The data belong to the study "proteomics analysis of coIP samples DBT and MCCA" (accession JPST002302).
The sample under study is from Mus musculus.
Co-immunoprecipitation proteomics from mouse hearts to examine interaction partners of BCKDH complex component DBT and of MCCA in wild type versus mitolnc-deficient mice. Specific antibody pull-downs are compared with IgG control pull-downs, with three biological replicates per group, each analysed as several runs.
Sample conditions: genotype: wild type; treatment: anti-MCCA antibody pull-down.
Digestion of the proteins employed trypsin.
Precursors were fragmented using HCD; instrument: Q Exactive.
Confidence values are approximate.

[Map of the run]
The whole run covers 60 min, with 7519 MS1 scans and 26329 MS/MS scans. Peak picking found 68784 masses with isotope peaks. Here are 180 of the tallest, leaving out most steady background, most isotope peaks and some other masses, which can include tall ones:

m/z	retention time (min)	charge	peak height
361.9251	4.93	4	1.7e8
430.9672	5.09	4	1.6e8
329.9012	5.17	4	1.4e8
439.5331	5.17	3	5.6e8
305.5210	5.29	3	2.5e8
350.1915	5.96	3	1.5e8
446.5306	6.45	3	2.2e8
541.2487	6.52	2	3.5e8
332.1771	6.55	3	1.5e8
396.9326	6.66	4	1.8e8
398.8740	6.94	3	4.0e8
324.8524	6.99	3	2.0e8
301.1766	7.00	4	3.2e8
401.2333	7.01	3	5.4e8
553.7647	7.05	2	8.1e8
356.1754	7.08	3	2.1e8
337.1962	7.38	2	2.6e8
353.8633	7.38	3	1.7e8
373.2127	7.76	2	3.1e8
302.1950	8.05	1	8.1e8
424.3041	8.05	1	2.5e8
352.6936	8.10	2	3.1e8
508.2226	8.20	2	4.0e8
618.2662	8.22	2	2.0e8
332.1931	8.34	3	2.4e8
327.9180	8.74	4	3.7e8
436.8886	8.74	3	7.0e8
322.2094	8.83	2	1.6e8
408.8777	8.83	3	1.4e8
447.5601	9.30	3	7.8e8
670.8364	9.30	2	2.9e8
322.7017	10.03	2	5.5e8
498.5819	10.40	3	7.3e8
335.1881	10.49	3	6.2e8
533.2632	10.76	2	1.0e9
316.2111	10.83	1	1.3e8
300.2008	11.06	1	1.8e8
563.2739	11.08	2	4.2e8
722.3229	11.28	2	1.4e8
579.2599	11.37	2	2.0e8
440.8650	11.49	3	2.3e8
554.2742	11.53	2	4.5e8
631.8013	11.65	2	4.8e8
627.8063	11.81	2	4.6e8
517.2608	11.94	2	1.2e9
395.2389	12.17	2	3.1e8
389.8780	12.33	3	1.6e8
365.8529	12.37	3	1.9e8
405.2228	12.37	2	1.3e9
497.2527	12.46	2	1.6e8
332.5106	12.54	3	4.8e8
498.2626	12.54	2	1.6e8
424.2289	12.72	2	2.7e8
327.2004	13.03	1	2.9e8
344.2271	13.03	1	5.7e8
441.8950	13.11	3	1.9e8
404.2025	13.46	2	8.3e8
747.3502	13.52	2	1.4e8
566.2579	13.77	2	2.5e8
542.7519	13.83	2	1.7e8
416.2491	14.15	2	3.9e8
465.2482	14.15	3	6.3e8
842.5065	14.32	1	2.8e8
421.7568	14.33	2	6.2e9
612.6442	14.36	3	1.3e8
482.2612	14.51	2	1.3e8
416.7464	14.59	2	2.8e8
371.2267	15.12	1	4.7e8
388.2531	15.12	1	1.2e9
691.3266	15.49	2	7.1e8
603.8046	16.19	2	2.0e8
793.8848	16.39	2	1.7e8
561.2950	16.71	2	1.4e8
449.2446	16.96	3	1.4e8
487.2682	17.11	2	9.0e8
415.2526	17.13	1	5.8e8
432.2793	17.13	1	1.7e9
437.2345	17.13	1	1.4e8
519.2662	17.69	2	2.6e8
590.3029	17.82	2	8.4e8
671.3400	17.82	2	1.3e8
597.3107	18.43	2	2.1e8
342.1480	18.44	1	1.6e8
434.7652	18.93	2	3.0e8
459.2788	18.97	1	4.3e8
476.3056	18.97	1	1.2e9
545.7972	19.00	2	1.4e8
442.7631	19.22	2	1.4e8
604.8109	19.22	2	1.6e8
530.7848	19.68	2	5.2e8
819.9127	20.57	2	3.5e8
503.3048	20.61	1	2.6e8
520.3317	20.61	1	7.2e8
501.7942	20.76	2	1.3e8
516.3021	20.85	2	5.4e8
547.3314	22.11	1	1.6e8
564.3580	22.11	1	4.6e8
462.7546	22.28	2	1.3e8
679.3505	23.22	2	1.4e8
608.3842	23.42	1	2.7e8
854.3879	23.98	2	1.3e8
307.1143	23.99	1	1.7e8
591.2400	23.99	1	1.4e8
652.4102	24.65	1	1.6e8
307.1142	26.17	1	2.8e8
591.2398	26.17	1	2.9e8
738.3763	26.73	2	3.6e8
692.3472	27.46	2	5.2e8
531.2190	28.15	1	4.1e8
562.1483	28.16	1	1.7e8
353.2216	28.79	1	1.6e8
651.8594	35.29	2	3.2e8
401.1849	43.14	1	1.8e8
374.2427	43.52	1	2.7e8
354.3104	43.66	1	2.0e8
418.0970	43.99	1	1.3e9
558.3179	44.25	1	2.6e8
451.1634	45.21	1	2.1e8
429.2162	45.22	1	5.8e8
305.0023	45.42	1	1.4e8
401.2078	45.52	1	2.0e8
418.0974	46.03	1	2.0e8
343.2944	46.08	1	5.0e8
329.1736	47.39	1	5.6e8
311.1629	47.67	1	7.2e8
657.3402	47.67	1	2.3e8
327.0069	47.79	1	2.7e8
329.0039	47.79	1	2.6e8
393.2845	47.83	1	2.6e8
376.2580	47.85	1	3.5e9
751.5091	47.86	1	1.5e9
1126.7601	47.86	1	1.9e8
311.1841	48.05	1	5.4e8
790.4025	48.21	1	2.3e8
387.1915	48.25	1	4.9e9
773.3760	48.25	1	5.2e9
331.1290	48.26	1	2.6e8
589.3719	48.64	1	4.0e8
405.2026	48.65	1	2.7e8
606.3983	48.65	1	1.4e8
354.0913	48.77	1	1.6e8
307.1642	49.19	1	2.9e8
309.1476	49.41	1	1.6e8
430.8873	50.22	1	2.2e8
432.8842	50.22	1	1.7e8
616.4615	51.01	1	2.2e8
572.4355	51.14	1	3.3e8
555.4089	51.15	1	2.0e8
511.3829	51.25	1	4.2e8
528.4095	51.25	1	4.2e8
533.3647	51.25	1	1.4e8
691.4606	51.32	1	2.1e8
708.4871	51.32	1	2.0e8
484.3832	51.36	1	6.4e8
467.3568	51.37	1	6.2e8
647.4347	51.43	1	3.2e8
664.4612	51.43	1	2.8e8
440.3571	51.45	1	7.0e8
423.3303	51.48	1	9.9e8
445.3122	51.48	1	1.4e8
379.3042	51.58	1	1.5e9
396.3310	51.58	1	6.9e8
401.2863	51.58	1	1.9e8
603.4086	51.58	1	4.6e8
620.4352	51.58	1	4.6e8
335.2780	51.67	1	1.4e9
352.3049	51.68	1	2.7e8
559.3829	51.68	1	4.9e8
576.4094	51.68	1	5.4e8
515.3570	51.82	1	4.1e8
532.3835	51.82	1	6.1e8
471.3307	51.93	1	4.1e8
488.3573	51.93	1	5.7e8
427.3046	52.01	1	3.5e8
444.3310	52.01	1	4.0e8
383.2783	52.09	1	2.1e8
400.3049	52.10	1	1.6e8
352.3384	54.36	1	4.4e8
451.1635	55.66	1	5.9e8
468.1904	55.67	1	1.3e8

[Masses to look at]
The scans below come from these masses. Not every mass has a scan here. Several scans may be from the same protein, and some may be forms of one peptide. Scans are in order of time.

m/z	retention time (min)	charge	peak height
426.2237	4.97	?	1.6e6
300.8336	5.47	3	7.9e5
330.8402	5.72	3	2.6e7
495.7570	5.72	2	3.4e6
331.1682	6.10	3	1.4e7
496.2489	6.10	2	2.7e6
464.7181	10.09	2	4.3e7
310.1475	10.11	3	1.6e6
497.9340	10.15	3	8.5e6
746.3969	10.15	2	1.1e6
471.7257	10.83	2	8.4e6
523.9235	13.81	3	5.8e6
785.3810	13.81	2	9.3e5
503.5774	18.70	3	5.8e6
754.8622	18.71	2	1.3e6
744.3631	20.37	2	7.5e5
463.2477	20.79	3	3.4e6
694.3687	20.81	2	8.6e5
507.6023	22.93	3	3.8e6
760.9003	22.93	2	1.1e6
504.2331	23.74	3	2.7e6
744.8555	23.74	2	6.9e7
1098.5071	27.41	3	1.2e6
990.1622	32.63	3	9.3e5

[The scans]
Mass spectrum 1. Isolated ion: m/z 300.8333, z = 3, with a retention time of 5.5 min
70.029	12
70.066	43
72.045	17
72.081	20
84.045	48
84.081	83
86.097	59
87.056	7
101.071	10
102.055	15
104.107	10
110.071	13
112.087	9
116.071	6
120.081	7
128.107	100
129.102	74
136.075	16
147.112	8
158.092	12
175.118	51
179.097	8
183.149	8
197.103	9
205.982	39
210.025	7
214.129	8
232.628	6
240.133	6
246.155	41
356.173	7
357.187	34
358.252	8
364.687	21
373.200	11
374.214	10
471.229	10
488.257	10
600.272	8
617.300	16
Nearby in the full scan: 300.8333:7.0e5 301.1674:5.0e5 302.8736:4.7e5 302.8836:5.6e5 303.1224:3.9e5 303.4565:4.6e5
Fragment ions: 175.118: y1 +R | 246.155: y2 +A | 374.214: y3 +Q | 488.257: y4 +N | 617.300: y5 +E | 373.200: y6^2 +K | 158.092: y1-NH3 | 357.187: y3-NH3 | 179.097: y3-NH3^2 | 471.229: y4-NH3 | 600.272: y5-NH3 | 364.687: y6-NH3^2 | 128.107: a1 | 84.045: immonium E-H2O | 84.081: immonium K-NH3 | 86.097: immonium L/I | 87.056: immonium N | 101.071: immonium Q | 102.055: immonium E | 112.087: immonium R-NH3
Sequences that fit:
  [Acetyl]-LKENQAR | 0.90
From: Myosin-6 (Myh6, Q02566)

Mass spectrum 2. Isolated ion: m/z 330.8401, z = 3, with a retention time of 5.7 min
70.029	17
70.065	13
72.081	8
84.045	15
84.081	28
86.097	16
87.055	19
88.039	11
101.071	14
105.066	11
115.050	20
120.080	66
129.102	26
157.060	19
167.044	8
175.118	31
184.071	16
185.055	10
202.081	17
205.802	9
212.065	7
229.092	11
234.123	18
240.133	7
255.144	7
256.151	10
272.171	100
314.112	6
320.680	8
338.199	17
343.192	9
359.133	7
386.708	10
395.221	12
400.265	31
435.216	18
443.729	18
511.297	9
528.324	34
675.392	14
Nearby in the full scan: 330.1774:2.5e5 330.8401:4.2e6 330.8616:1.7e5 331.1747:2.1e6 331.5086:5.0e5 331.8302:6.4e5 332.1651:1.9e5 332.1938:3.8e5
Fragment ions: 175.118: y1 +R | 272.171: y2 +P | 400.265: y3 +K | 528.324: y4 +Q | 675.392: y5 +F | 338.199: y5^2 | 395.221: y6^2 +N | 202.081: b2 +SN | 255.144: y2-NH3 | 511.297: y4-NH3 | 256.151: y4-NH3^2 | 386.708: y6-NH3^2 | 443.729: y7-NH3^2 | 184.071: b2-H2O | 185.055: b2-NH3 | 229.092: internal NN | 70.065: immonium P | 84.045: immonium Q-NH3 | 84.081: immonium K-NH3 | 87.055: immonium N | 101.071: immonium Q | 120.080: immonium F
Sequences that fit:
  SNNFQKPR | 0.99
From: Myosin-6 (Myh6, Q02566) (or a close relative)

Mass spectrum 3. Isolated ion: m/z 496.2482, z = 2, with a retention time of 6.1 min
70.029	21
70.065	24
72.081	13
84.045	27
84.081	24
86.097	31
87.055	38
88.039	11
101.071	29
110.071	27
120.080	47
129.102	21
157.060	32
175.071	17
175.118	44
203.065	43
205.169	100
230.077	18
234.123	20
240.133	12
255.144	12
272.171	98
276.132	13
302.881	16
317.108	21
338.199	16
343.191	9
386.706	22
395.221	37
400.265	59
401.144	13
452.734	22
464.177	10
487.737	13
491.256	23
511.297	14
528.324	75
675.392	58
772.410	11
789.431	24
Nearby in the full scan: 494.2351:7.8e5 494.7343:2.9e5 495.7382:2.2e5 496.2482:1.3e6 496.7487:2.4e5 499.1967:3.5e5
Relative to scan 2, this peptide measures about 0.98 Da heavier. The peaks in common include that scan's y1, y2, y3, y4, y5, y5^2 and y6^2. Moved by the same mass: that scan's b2 to 203.065.
Fragment ions: 175.118: y1 +R | 272.171: y2 +P | 400.265: y3 +K | 528.324: y4 +Q | 675.392: y5 +F | 338.199: y5^2 | 789.431: y6 +N | 395.221: y6^2 | 452.734: y7^2 +N[Deamidated] | 203.065: b2 +SN[Deamidated] | 317.108: b3 +N | 464.177: b4 +F | 255.144: y2-NH3 | 511.297: y4-NH3 | 772.410: y6-NH3 | 386.706: y6-NH3^2 | 175.071: a2 | 487.737: parent-NH3^2 | 230.077: internal N[Deamidated]N | 276.132: internal FQ | 70.065: immonium P | 84.045: immonium Q-NH3 | 84.081: immonium K-NH3 | 87.055: immonium N | 101.071: immonium Q | 120.080: immonium F
Sequences that fit:
  SN[Deamidated]NFQKPR | 0.99
From: Myosin-6 (Myh6, Q02566) (or a close relative)

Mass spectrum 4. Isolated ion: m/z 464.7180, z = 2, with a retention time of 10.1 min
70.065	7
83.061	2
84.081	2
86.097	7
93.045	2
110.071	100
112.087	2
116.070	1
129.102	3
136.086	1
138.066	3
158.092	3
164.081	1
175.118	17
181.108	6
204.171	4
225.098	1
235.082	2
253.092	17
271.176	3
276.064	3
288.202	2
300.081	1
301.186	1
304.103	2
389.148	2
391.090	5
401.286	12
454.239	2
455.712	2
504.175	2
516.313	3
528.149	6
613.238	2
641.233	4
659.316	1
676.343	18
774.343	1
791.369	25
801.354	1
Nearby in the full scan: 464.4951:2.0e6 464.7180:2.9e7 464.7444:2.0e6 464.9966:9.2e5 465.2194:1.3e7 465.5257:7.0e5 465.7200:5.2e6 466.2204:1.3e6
Fragment ions: 175.118: y1 +R | 288.202: y2 +L | 401.286: y3 +L | 516.313: y4 +D | 676.343: y5 +C[Carbamidomethyl] | 791.369: y6 +D | 253.092: b2 +HD | 528.149: b4 +C[Carbamidomethyl]D | 641.233: b5 +L | 158.092: y1-NH3 | 271.176: y2-NH3 | 659.316: y5-NH3 | 774.343: y6-NH3 | 235.082: b2-H2O | 225.098: a2 | 613.238: a5 | 455.712: parent-H2O^2 | 276.064: internal DC[Carbamidomethyl] | 389.148: internal C[Carbamidomethyl]DL | 391.090: internal DC[Carbamidomethyl]D | 504.175: internal DC[Carbamidomethyl]DL | 86.097: immonium L/I | 110.071: immonium H | 112.087: immonium R-NH3
Sequences that fit:
  HDC[Carbamidomethyl]DLLR | 0.99
From: Myosin-6 (Myh6, Q02566) (or a close relative)

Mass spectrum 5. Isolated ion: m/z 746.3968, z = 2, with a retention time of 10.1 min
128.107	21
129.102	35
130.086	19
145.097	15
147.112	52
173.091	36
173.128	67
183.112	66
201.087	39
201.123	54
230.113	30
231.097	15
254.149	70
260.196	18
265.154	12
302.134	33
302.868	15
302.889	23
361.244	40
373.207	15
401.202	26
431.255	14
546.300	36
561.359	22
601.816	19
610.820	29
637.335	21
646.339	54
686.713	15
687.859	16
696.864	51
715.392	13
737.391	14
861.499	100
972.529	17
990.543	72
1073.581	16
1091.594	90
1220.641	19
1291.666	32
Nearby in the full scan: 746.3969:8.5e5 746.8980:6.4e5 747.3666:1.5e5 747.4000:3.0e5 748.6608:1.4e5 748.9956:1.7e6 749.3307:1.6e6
Fragment ions: 147.112: y1 +K | 260.196: y2 +I | 361.244: y3 +T | 561.359: y5 +TV | 861.499: y8 +N[Deamidated]GK | 431.255: y8^2 | 990.543: y9 +E | 1091.594: y10 +T | 546.300: y10^2 | 1220.641: y11 +E | 610.820: y11^2 | 1291.666: y12 +A | 646.339: y12^2 | 696.864: y13^2 +T | 201.123: b2 +VT | 401.202: b4 +AE | 129.102: y1-H2O | 130.086: y1-NH3 | 972.529: y9-H2O | 1073.581: y10-H2O | 601.816: y11-H2O^2 | 637.335: y12-H2O^2 | 687.859: y13-H2O^2 | 183.112: b2-H2O | 254.149: b3-H2O | 173.128: a2 | 373.207: a4 | 737.391: parent-H2O^2 | 145.097: internal TA-CO | 173.091: internal TA | 201.087: internal AE | 231.097: internal ET | 302.134: internal TAE
Sequences that fit:
  VTAETEN[Deamidated]GKTVTIK | 0.95
From: Myosin-6 (Myh6, Q02566)

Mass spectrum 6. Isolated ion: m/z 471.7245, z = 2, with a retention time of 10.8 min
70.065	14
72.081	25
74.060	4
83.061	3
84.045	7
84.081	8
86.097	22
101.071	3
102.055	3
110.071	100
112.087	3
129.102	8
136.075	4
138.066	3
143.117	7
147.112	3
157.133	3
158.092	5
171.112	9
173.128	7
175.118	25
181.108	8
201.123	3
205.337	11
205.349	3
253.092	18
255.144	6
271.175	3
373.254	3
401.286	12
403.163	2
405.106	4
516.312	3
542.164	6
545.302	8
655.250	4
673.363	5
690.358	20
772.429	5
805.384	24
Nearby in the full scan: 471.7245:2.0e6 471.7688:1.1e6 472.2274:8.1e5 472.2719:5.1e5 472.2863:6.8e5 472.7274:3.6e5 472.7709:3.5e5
Compared with scan 4, this peptide measures about 14.01 Da heavier. Shared peaks include that scan's b2, y1, y3 and y4. Moved by the same mass: that scan's b4 to 542.164, b5 to 655.250, y5 to 690.358, y6 to 805.384.
Fragment ions: 175.118: y1 +R | 401.286: y3 +LL | 516.312: y4 +D | 690.358: y5 +C[Propionamide] | 805.384: y6 +D | 253.092: b2 +HD | 542.164: b4 +C[Propionamide]D | 655.250: b5 +L | 158.092: y1-NH3 | 271.175: y2-NH3 | 403.163: internal C[Propionamide]DL | 405.106: internal DC[Propionamide]D | 86.097: immonium L/I | 110.071: immonium H | 112.087: immonium R-NH3
Sequences that fit:
  HDC[Propionamide]DLLR | 0.90
From: Myosin-6 (Myh6, Q02566) (or a close relative)

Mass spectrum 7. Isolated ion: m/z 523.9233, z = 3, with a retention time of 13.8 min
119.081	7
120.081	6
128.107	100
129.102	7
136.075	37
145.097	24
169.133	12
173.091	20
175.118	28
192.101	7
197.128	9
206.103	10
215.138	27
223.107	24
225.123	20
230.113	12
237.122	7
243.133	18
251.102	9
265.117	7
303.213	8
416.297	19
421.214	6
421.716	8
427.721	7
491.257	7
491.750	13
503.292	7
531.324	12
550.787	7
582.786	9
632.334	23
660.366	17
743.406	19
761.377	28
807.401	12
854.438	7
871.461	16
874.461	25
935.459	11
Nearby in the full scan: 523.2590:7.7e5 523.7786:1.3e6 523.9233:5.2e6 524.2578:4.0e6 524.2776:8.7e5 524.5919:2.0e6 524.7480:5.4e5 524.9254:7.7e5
Fragment ions: 175.118: y1 +R | 303.213: y2 +K | 416.297: y3 +L | 531.324: y4 +D | 660.366: y5 +E | 807.401: y6 +M[Oxidation] | 935.459: y7 +Q | 582.786: y9^2 +TQ | 243.133: b2 +[Acetyl]-LS | 743.406: y6-CH4SO | 871.461: y7-CH4SO | 550.787: y9-CH4SO^2 | 225.123: b2-H2O | 128.107: a1 | 215.138: a2 | 223.107: internal SY-CO | 230.113: internal TQ | 237.122: internal YT-CO | 251.102: internal SY | 265.117: internal YT | 136.075: immonium Y
Sequences that fit:
  [Acetyl]-LSYTQQM[Oxidation]EDLKR | 0.85
From: Myosin-6 (Myh6, Q02566)

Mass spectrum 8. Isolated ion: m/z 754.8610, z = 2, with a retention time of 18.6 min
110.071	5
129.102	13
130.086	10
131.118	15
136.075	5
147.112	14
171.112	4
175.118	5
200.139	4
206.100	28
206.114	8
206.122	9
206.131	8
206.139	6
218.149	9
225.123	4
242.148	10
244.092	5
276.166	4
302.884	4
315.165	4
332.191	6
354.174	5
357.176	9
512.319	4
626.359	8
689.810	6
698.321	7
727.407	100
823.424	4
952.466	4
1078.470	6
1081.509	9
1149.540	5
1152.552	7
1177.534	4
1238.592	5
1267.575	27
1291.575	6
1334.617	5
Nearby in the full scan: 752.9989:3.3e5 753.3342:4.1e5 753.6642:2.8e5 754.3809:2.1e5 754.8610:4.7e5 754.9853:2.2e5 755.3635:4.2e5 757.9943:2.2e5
Fragment ions: 147.112: y1 +K | 218.149: y2 +A | 332.191: y3 +N | 823.424: y8 | 952.466: y9 +E | 1081.509: y10 +E | 1152.552: y11 +A | 1267.575: y12 +D | 698.321: y13^2 +Q | 242.148: b2 +LQ | 357.176: b3 +D | 1078.470: b10 | 1177.534: b11 +V | 1291.575: b12 +N | 129.102: y1-H2O | 130.086: y1-NH3 | 200.139: y2-H2O | 315.165: y3-NH3 | 689.810: y13-NH3^2 | 225.123: b2-NH3 | 1149.540: a11
Sequences that fit:
  LQDAEEAVEAVNAK plus a sodium ion in place of a proton (+21.982 Da), site not determined | 0.90
From: Myosin-6 (Myh6, Q02566) (or a close relative)

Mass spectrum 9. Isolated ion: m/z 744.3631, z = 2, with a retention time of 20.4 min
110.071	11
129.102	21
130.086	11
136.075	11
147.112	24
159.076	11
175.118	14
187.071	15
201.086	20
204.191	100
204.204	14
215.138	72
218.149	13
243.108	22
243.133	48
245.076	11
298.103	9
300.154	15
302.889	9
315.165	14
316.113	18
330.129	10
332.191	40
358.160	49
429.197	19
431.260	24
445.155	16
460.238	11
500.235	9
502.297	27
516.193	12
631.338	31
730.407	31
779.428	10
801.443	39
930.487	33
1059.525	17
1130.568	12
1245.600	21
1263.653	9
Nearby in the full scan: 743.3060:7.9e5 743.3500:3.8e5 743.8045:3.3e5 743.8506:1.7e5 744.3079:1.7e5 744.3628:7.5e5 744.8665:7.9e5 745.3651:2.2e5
Against scan 8, this peptide measures about 21.00 Da lighter. Recurring here: that scan's y1, y2 and y3.
Fragment ions: 147.112: y1 +K | 218.149: y2 +A | 332.191: y3 +N | 431.260: y4 +V | 502.297: y5 +A | 631.338: y6 +E | 730.407: y7 +V | 801.443: y8 +A | 930.487: y9 +E | 1059.525: y10 +E | 1130.568: y11 +A | 1245.600: y12 +D | 243.133: b2 +LQ[Deamidated] | 358.160: b3 +D | 429.197: b4 +A | 129.102: y1-H2O | 130.086: y1-NH3 | 315.165: y3-NH3 | 215.138: a2 | 159.076: internal DA-CO | 187.071: internal DA | 201.086: internal AE | 245.076: internal Q[Deamidated]D | 300.154: internal EAV | 316.113: internal Q[Deamidated]DA | 330.129: internal AEE | 445.155: internal Q[Deamidated]DAE
Sequences that fit:
  LQ[Deamidated]DAEEAVEAVNAK | 0.98
From: Myosin-6 (Myh6, Q02566) (or a close relative)

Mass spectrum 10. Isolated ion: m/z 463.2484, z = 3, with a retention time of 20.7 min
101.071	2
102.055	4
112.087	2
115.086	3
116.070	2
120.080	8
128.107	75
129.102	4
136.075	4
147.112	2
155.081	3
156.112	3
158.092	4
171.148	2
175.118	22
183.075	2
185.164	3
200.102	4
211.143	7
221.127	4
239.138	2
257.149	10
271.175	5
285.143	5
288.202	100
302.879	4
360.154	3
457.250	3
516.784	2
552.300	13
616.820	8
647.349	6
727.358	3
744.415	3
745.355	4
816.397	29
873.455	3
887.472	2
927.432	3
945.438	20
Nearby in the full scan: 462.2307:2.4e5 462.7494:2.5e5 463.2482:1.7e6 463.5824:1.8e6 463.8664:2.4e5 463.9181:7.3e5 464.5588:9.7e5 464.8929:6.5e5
Fragment ions: 175.118: y1 +R | 288.202: y2 +I | 647.349: y5 +PFD | 516.784: y8^2 +QTR | 552.300: y9^2 +A | 616.820: y10^2 +E | 285.143: b2 +[Acetyl]-LE | 158.092: y1-NH3 | 271.175: y2-NH3 | 887.472: y7-NH3 | 128.107: a1 | 257.149: a2 | 200.102: internal AQ | 360.154: internal PFD | 457.250: internal AQTR | 101.071: immonium Q | 102.055: immonium E | 112.087: immonium R-NH3 | 120.080: immonium F
Sequences that fit:
  [Acetyl]-LEAQTRPFDIR | 0.90
From: Myosin-6 (Myh6, Q02566)

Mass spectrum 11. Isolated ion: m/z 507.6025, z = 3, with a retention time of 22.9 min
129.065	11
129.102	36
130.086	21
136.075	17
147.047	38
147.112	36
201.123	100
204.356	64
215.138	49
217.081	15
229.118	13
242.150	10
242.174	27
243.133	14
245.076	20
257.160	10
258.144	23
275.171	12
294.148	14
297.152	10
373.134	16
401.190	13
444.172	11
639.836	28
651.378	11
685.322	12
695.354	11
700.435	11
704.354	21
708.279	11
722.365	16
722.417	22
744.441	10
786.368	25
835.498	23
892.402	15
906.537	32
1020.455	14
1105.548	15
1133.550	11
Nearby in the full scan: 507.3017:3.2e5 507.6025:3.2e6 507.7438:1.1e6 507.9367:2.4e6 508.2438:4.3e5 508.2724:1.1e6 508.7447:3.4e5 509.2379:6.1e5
Fragment ions: 147.112: y1 +K | 275.171: y2 +Q | 700.435: y6 | 639.836: y11^2 | 704.354: y12^2 +E | 243.133: b2 +IE | 708.279: b6 | 892.402: b8 +LA | 1133.550: b10 +LQ | 129.102: y1-H2O | 130.086: y1-NH3 | 257.160: y2-H2O | 258.144: y2-NH3 | 695.354: y12-H2O^2 | 215.138: a2 | 1105.548: a10
Sequences that fit:
  IEDEQALALQLQK + a sodium ion in place of a proton (+21.982 Da) (site open) | 0.90
From: Myosin-6 (Myh6, Q02566)

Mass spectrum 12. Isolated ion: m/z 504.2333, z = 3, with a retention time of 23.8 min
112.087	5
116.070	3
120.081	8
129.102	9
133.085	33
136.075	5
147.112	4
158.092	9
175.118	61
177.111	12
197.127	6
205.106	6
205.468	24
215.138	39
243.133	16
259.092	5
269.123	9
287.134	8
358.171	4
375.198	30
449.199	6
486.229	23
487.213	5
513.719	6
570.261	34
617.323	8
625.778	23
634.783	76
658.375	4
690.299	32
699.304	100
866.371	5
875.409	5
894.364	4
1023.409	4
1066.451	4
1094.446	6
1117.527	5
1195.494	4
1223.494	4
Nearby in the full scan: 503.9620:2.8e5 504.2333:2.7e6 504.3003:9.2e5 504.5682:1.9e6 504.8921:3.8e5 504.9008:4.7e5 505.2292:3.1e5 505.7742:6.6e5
Fragment ions: 175.118: y1 +R | 375.198: y3 +AE | 617.323: y5 +IE | 449.199: y7^2 +E[Cation:Na]E | 513.719: y8^2 +E | 570.261: y9^2 +L | 634.783: y10^2 +E | 699.304: y11^2 +E | 243.133: b2 +IE | 894.364: b7 | 158.092: y1-NH3 | 287.134: y2-NH3 | 358.171: y3-NH3 | 486.229: y4-H2O | 487.213: y4-NH3 | 625.778: y10-H2O^2 | 690.299: y11-H2O^2 | 215.138: a2 | 866.371: a7 | 259.092: internal EE | 112.087: immonium R-NH3
Sequences that fit:
  IEELEEEIEAER, carrying a sodium ion in place of a proton (+21.982 Da) at an undetermined site | 0.45
  IEELEEELEAER plus a sodium ion in place of a proton (+21.982 Da), site not determined | 0.45
Leucine and isoleucine cannot be told apart here.
From: Myosin-6 (Myh6, Q02566) (or a close relative)

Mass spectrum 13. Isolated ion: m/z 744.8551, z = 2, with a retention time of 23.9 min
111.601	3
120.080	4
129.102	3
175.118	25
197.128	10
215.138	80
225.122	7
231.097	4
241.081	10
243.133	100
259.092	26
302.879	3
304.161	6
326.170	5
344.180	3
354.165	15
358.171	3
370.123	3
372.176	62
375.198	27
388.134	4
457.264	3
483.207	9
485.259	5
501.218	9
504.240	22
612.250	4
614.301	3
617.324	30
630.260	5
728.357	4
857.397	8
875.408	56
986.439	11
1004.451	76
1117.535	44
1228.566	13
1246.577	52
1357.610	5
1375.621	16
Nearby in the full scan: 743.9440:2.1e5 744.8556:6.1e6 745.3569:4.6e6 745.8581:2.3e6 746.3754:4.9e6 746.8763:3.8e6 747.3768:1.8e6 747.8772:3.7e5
Fragment ions: 175.118: y1 +R | 304.161: y2 +E | 375.198: y3 +A | 504.240: y4 +E | 617.324: y5 +I | 875.408: y7 +EE | 1004.451: y8 +E | 1117.535: y9 +L | 1246.577: y10 +E | 1375.621: y11 +E | 243.133: b2 +IE | 372.176: b3 +E | 485.259: b4 +L | 614.301: b5 +E | 358.171: y3-NH3 | 728.357: y6-H2O | 857.397: y7-H2O | 986.439: y8-H2O | 1228.566: y10-H2O | 1357.610: y11-H2O | 225.122: b2-H2O | 354.165: b3-H2O | 215.138: a2 | 344.180: a3 | 457.264: a4 | 231.097: internal EE-CO | 241.081: internal EE-H2O | 259.092: internal EE | 370.123: internal EEE-H2O | 388.134: internal EEE | 501.218: internal EELE
Sequences that fit:
  IEELEEEIEAER | 0.50
  IEELEEELEAER | 0.50
Leucine and isoleucine cannot be told apart here.
From: Myosin-6 (Myh6, Q02566) (or a close relative)

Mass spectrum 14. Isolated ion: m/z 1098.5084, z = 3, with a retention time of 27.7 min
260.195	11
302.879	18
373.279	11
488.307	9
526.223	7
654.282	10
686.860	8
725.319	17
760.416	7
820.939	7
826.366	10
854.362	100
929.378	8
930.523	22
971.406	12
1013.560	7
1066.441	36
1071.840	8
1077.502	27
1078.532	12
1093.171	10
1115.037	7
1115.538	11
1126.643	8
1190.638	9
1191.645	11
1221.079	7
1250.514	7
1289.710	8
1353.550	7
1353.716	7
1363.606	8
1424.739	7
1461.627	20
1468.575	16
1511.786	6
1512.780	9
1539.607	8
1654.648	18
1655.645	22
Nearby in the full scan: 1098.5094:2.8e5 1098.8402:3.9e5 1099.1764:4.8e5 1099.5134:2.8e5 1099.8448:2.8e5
Fragment ions: 260.195: y2 +LK | 373.279: y3 +L | 488.307: y4 +D | 760.416: y7 +NSA | 930.523: y9 +GL | 1190.638: y11 +LM[Oxidation] | 1353.716: y12 +Y | 1424.739: y13 +A | 1511.786: y14 +S | 526.223: b4 | 654.282: b5 +Q | 725.319: b6 +A | 854.362: b7 +E | 1066.441: b9 +PD | 1353.550: b12 +GTE | 1468.575: b13 +D | 1539.607: b14 +A | 1654.648: b15 +D | 1013.560: y10-CH4SO | 1126.643: y11-CH4SO | 1289.710: y12-CH4SO | 1077.502: y20-NH3^2 | 826.366: a7 | 1191.645: y11 M+1 | 1512.780: y14 M+1 | 1655.645: b15 M+1
Sequences that fit:
  [Gln->pyro-Glu]-QREEQAEPDGTEDADKSAYLM[Oxidation]GLNSADLLK | 0.99
From: Myosin-6 (Myh6, Q02566)

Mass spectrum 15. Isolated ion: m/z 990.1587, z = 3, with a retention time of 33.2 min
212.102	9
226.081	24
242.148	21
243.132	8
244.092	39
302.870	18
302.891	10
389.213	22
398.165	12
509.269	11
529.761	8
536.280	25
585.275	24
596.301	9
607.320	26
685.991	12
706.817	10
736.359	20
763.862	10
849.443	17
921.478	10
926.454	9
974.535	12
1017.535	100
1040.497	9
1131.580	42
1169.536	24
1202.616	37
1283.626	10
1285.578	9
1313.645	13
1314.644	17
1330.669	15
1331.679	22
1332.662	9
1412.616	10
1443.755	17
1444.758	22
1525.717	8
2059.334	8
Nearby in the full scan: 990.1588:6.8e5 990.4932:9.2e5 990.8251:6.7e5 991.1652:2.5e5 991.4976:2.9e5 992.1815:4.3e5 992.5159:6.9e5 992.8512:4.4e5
Fragment ions: 389.213: y4 | 536.280: y5 +F | 607.320: y6 +A | 736.359: y7 +E | 849.443: y8 +L | 1017.535: y10 +PA | 509.269: y10^2 | 1131.580: y11 +N | 1202.616: y12 +A | 1330.669: y13 +Q | 1443.755: y14 +I | 1314.644: y25^2 | 244.092: b2 +EN | 1040.497: b10 | 1169.536: b11 +E | 585.275: b11^2 | 1412.616: b13 +DQ | 706.817: b13^2 | 1525.717: b14 +I | 1313.645: y13-NH3 | 226.081: b2-H2O | 212.102: internal NP | 242.148: internal QI | 243.132: internal LE | 398.165: internal NPN[Deamidated]A | 1331.679: y13 M+1 | 1444.758: y14 M+1
Sequences that fit:
  ENPN[Deamidated]ANKGTLEDQIIQANPALEAFGNAK | 0.50
  ENPNAN[Deamidated]KGTLEDQIIQANPALEAFGNAK | 0.40
Positional isomers that this scan does not fully resolve.
From: Myosin-6 (Myh6, Q02566)

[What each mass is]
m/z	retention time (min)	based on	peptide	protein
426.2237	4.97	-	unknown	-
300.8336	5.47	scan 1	[Acetyl]-LKENQAR	Myh6
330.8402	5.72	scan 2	SNNFQKPR	Myh6 (or a close relative)
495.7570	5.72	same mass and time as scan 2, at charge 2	SNNFQKPR	Myh6 (or a close relative)
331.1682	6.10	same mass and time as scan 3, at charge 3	SN[Deamidated]NFQKPR	Myh6 (or a close relative)
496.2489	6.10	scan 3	SN[Deamidated]NFQKPR	Myh6 (or a close relative)
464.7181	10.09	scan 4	HDC[Carbamidomethyl]DLLR	Myh6 (or a close relative)
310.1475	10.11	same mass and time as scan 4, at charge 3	HDC[Carbamidomethyl]DLLR	Myh6 (or a close relative)
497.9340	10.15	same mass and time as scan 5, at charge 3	VTAETEN[Deamidated]GKTVTIK	Myh6
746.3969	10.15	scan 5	VTAETEN[Deamidated]GKTVTIK	Myh6
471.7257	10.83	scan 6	HDC[Propionamide]DLLR	Myh6 (or a close relative)
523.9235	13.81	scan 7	[Acetyl]-LSYTQQM[Oxidation]EDLKR	Myh6
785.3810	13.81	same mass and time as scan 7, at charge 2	[Acetyl]-LSYTQQM[Oxidation]EDLKR	Myh6
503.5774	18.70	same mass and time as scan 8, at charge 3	LQDAEEAVEAVNAK with a sodium ion in place of a proton (+21.982 Da); the site is not settled	Myh6 (or a close relative)
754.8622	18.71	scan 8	LQDAEEAVEAVNAK + a sodium ion in place of a proton (+21.982 Da) (site open)	Myh6 (or a close relative)
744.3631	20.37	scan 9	LQ[Deamidated]DAEEAVEAVNAK	Myh6 (or a close relative)
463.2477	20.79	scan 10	[Acetyl]-LEAQTRPFDIR	Myh6
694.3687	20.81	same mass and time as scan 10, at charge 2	[Acetyl]-LEAQTRPFDIR	Myh6
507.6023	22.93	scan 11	IEDEQALALQLQK, carrying a sodium ion in place of a proton (+21.982 Da) at an undetermined site	Myh6
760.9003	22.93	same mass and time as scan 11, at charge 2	IEDEQALALQLQK plus a sodium ion in place of a proton (+21.982 Da), site not determined	Myh6
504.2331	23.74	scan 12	IEELEEEIEAER plus a sodium ion in place of a proton (+21.982 Da), site not determined (I or L uncertain)	Myh6 (or a close relative)
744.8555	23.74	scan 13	IEELEEEIEAER (I or L uncertain)	Myh6 (or a close relative)
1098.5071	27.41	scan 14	[Gln->pyro-Glu]-QREEQAEPDGTEDADKSAYLM[Oxidation]GLNSADLLK	Myh6
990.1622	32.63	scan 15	ENPN[Deamidated]ANKGTLEDQIIQANPALEAFGNAK (site uncertain)	Myh6

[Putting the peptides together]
- Scans 1, 2, 3, 4, 5, 6, 7, 8, 9, 10, 11, 12, 13, 14 and 15: 11 peptides of Myosin-6 (Myh6, Q02566). These scans cover residues 24-34, 59-72, 208-235, 369-398, 561-568, 1096-1108, 1110-1128, 1308-1319, 1340-1346 and 1399-1412 of its 1938 residues. 4 of the peptides could also come from a close relative.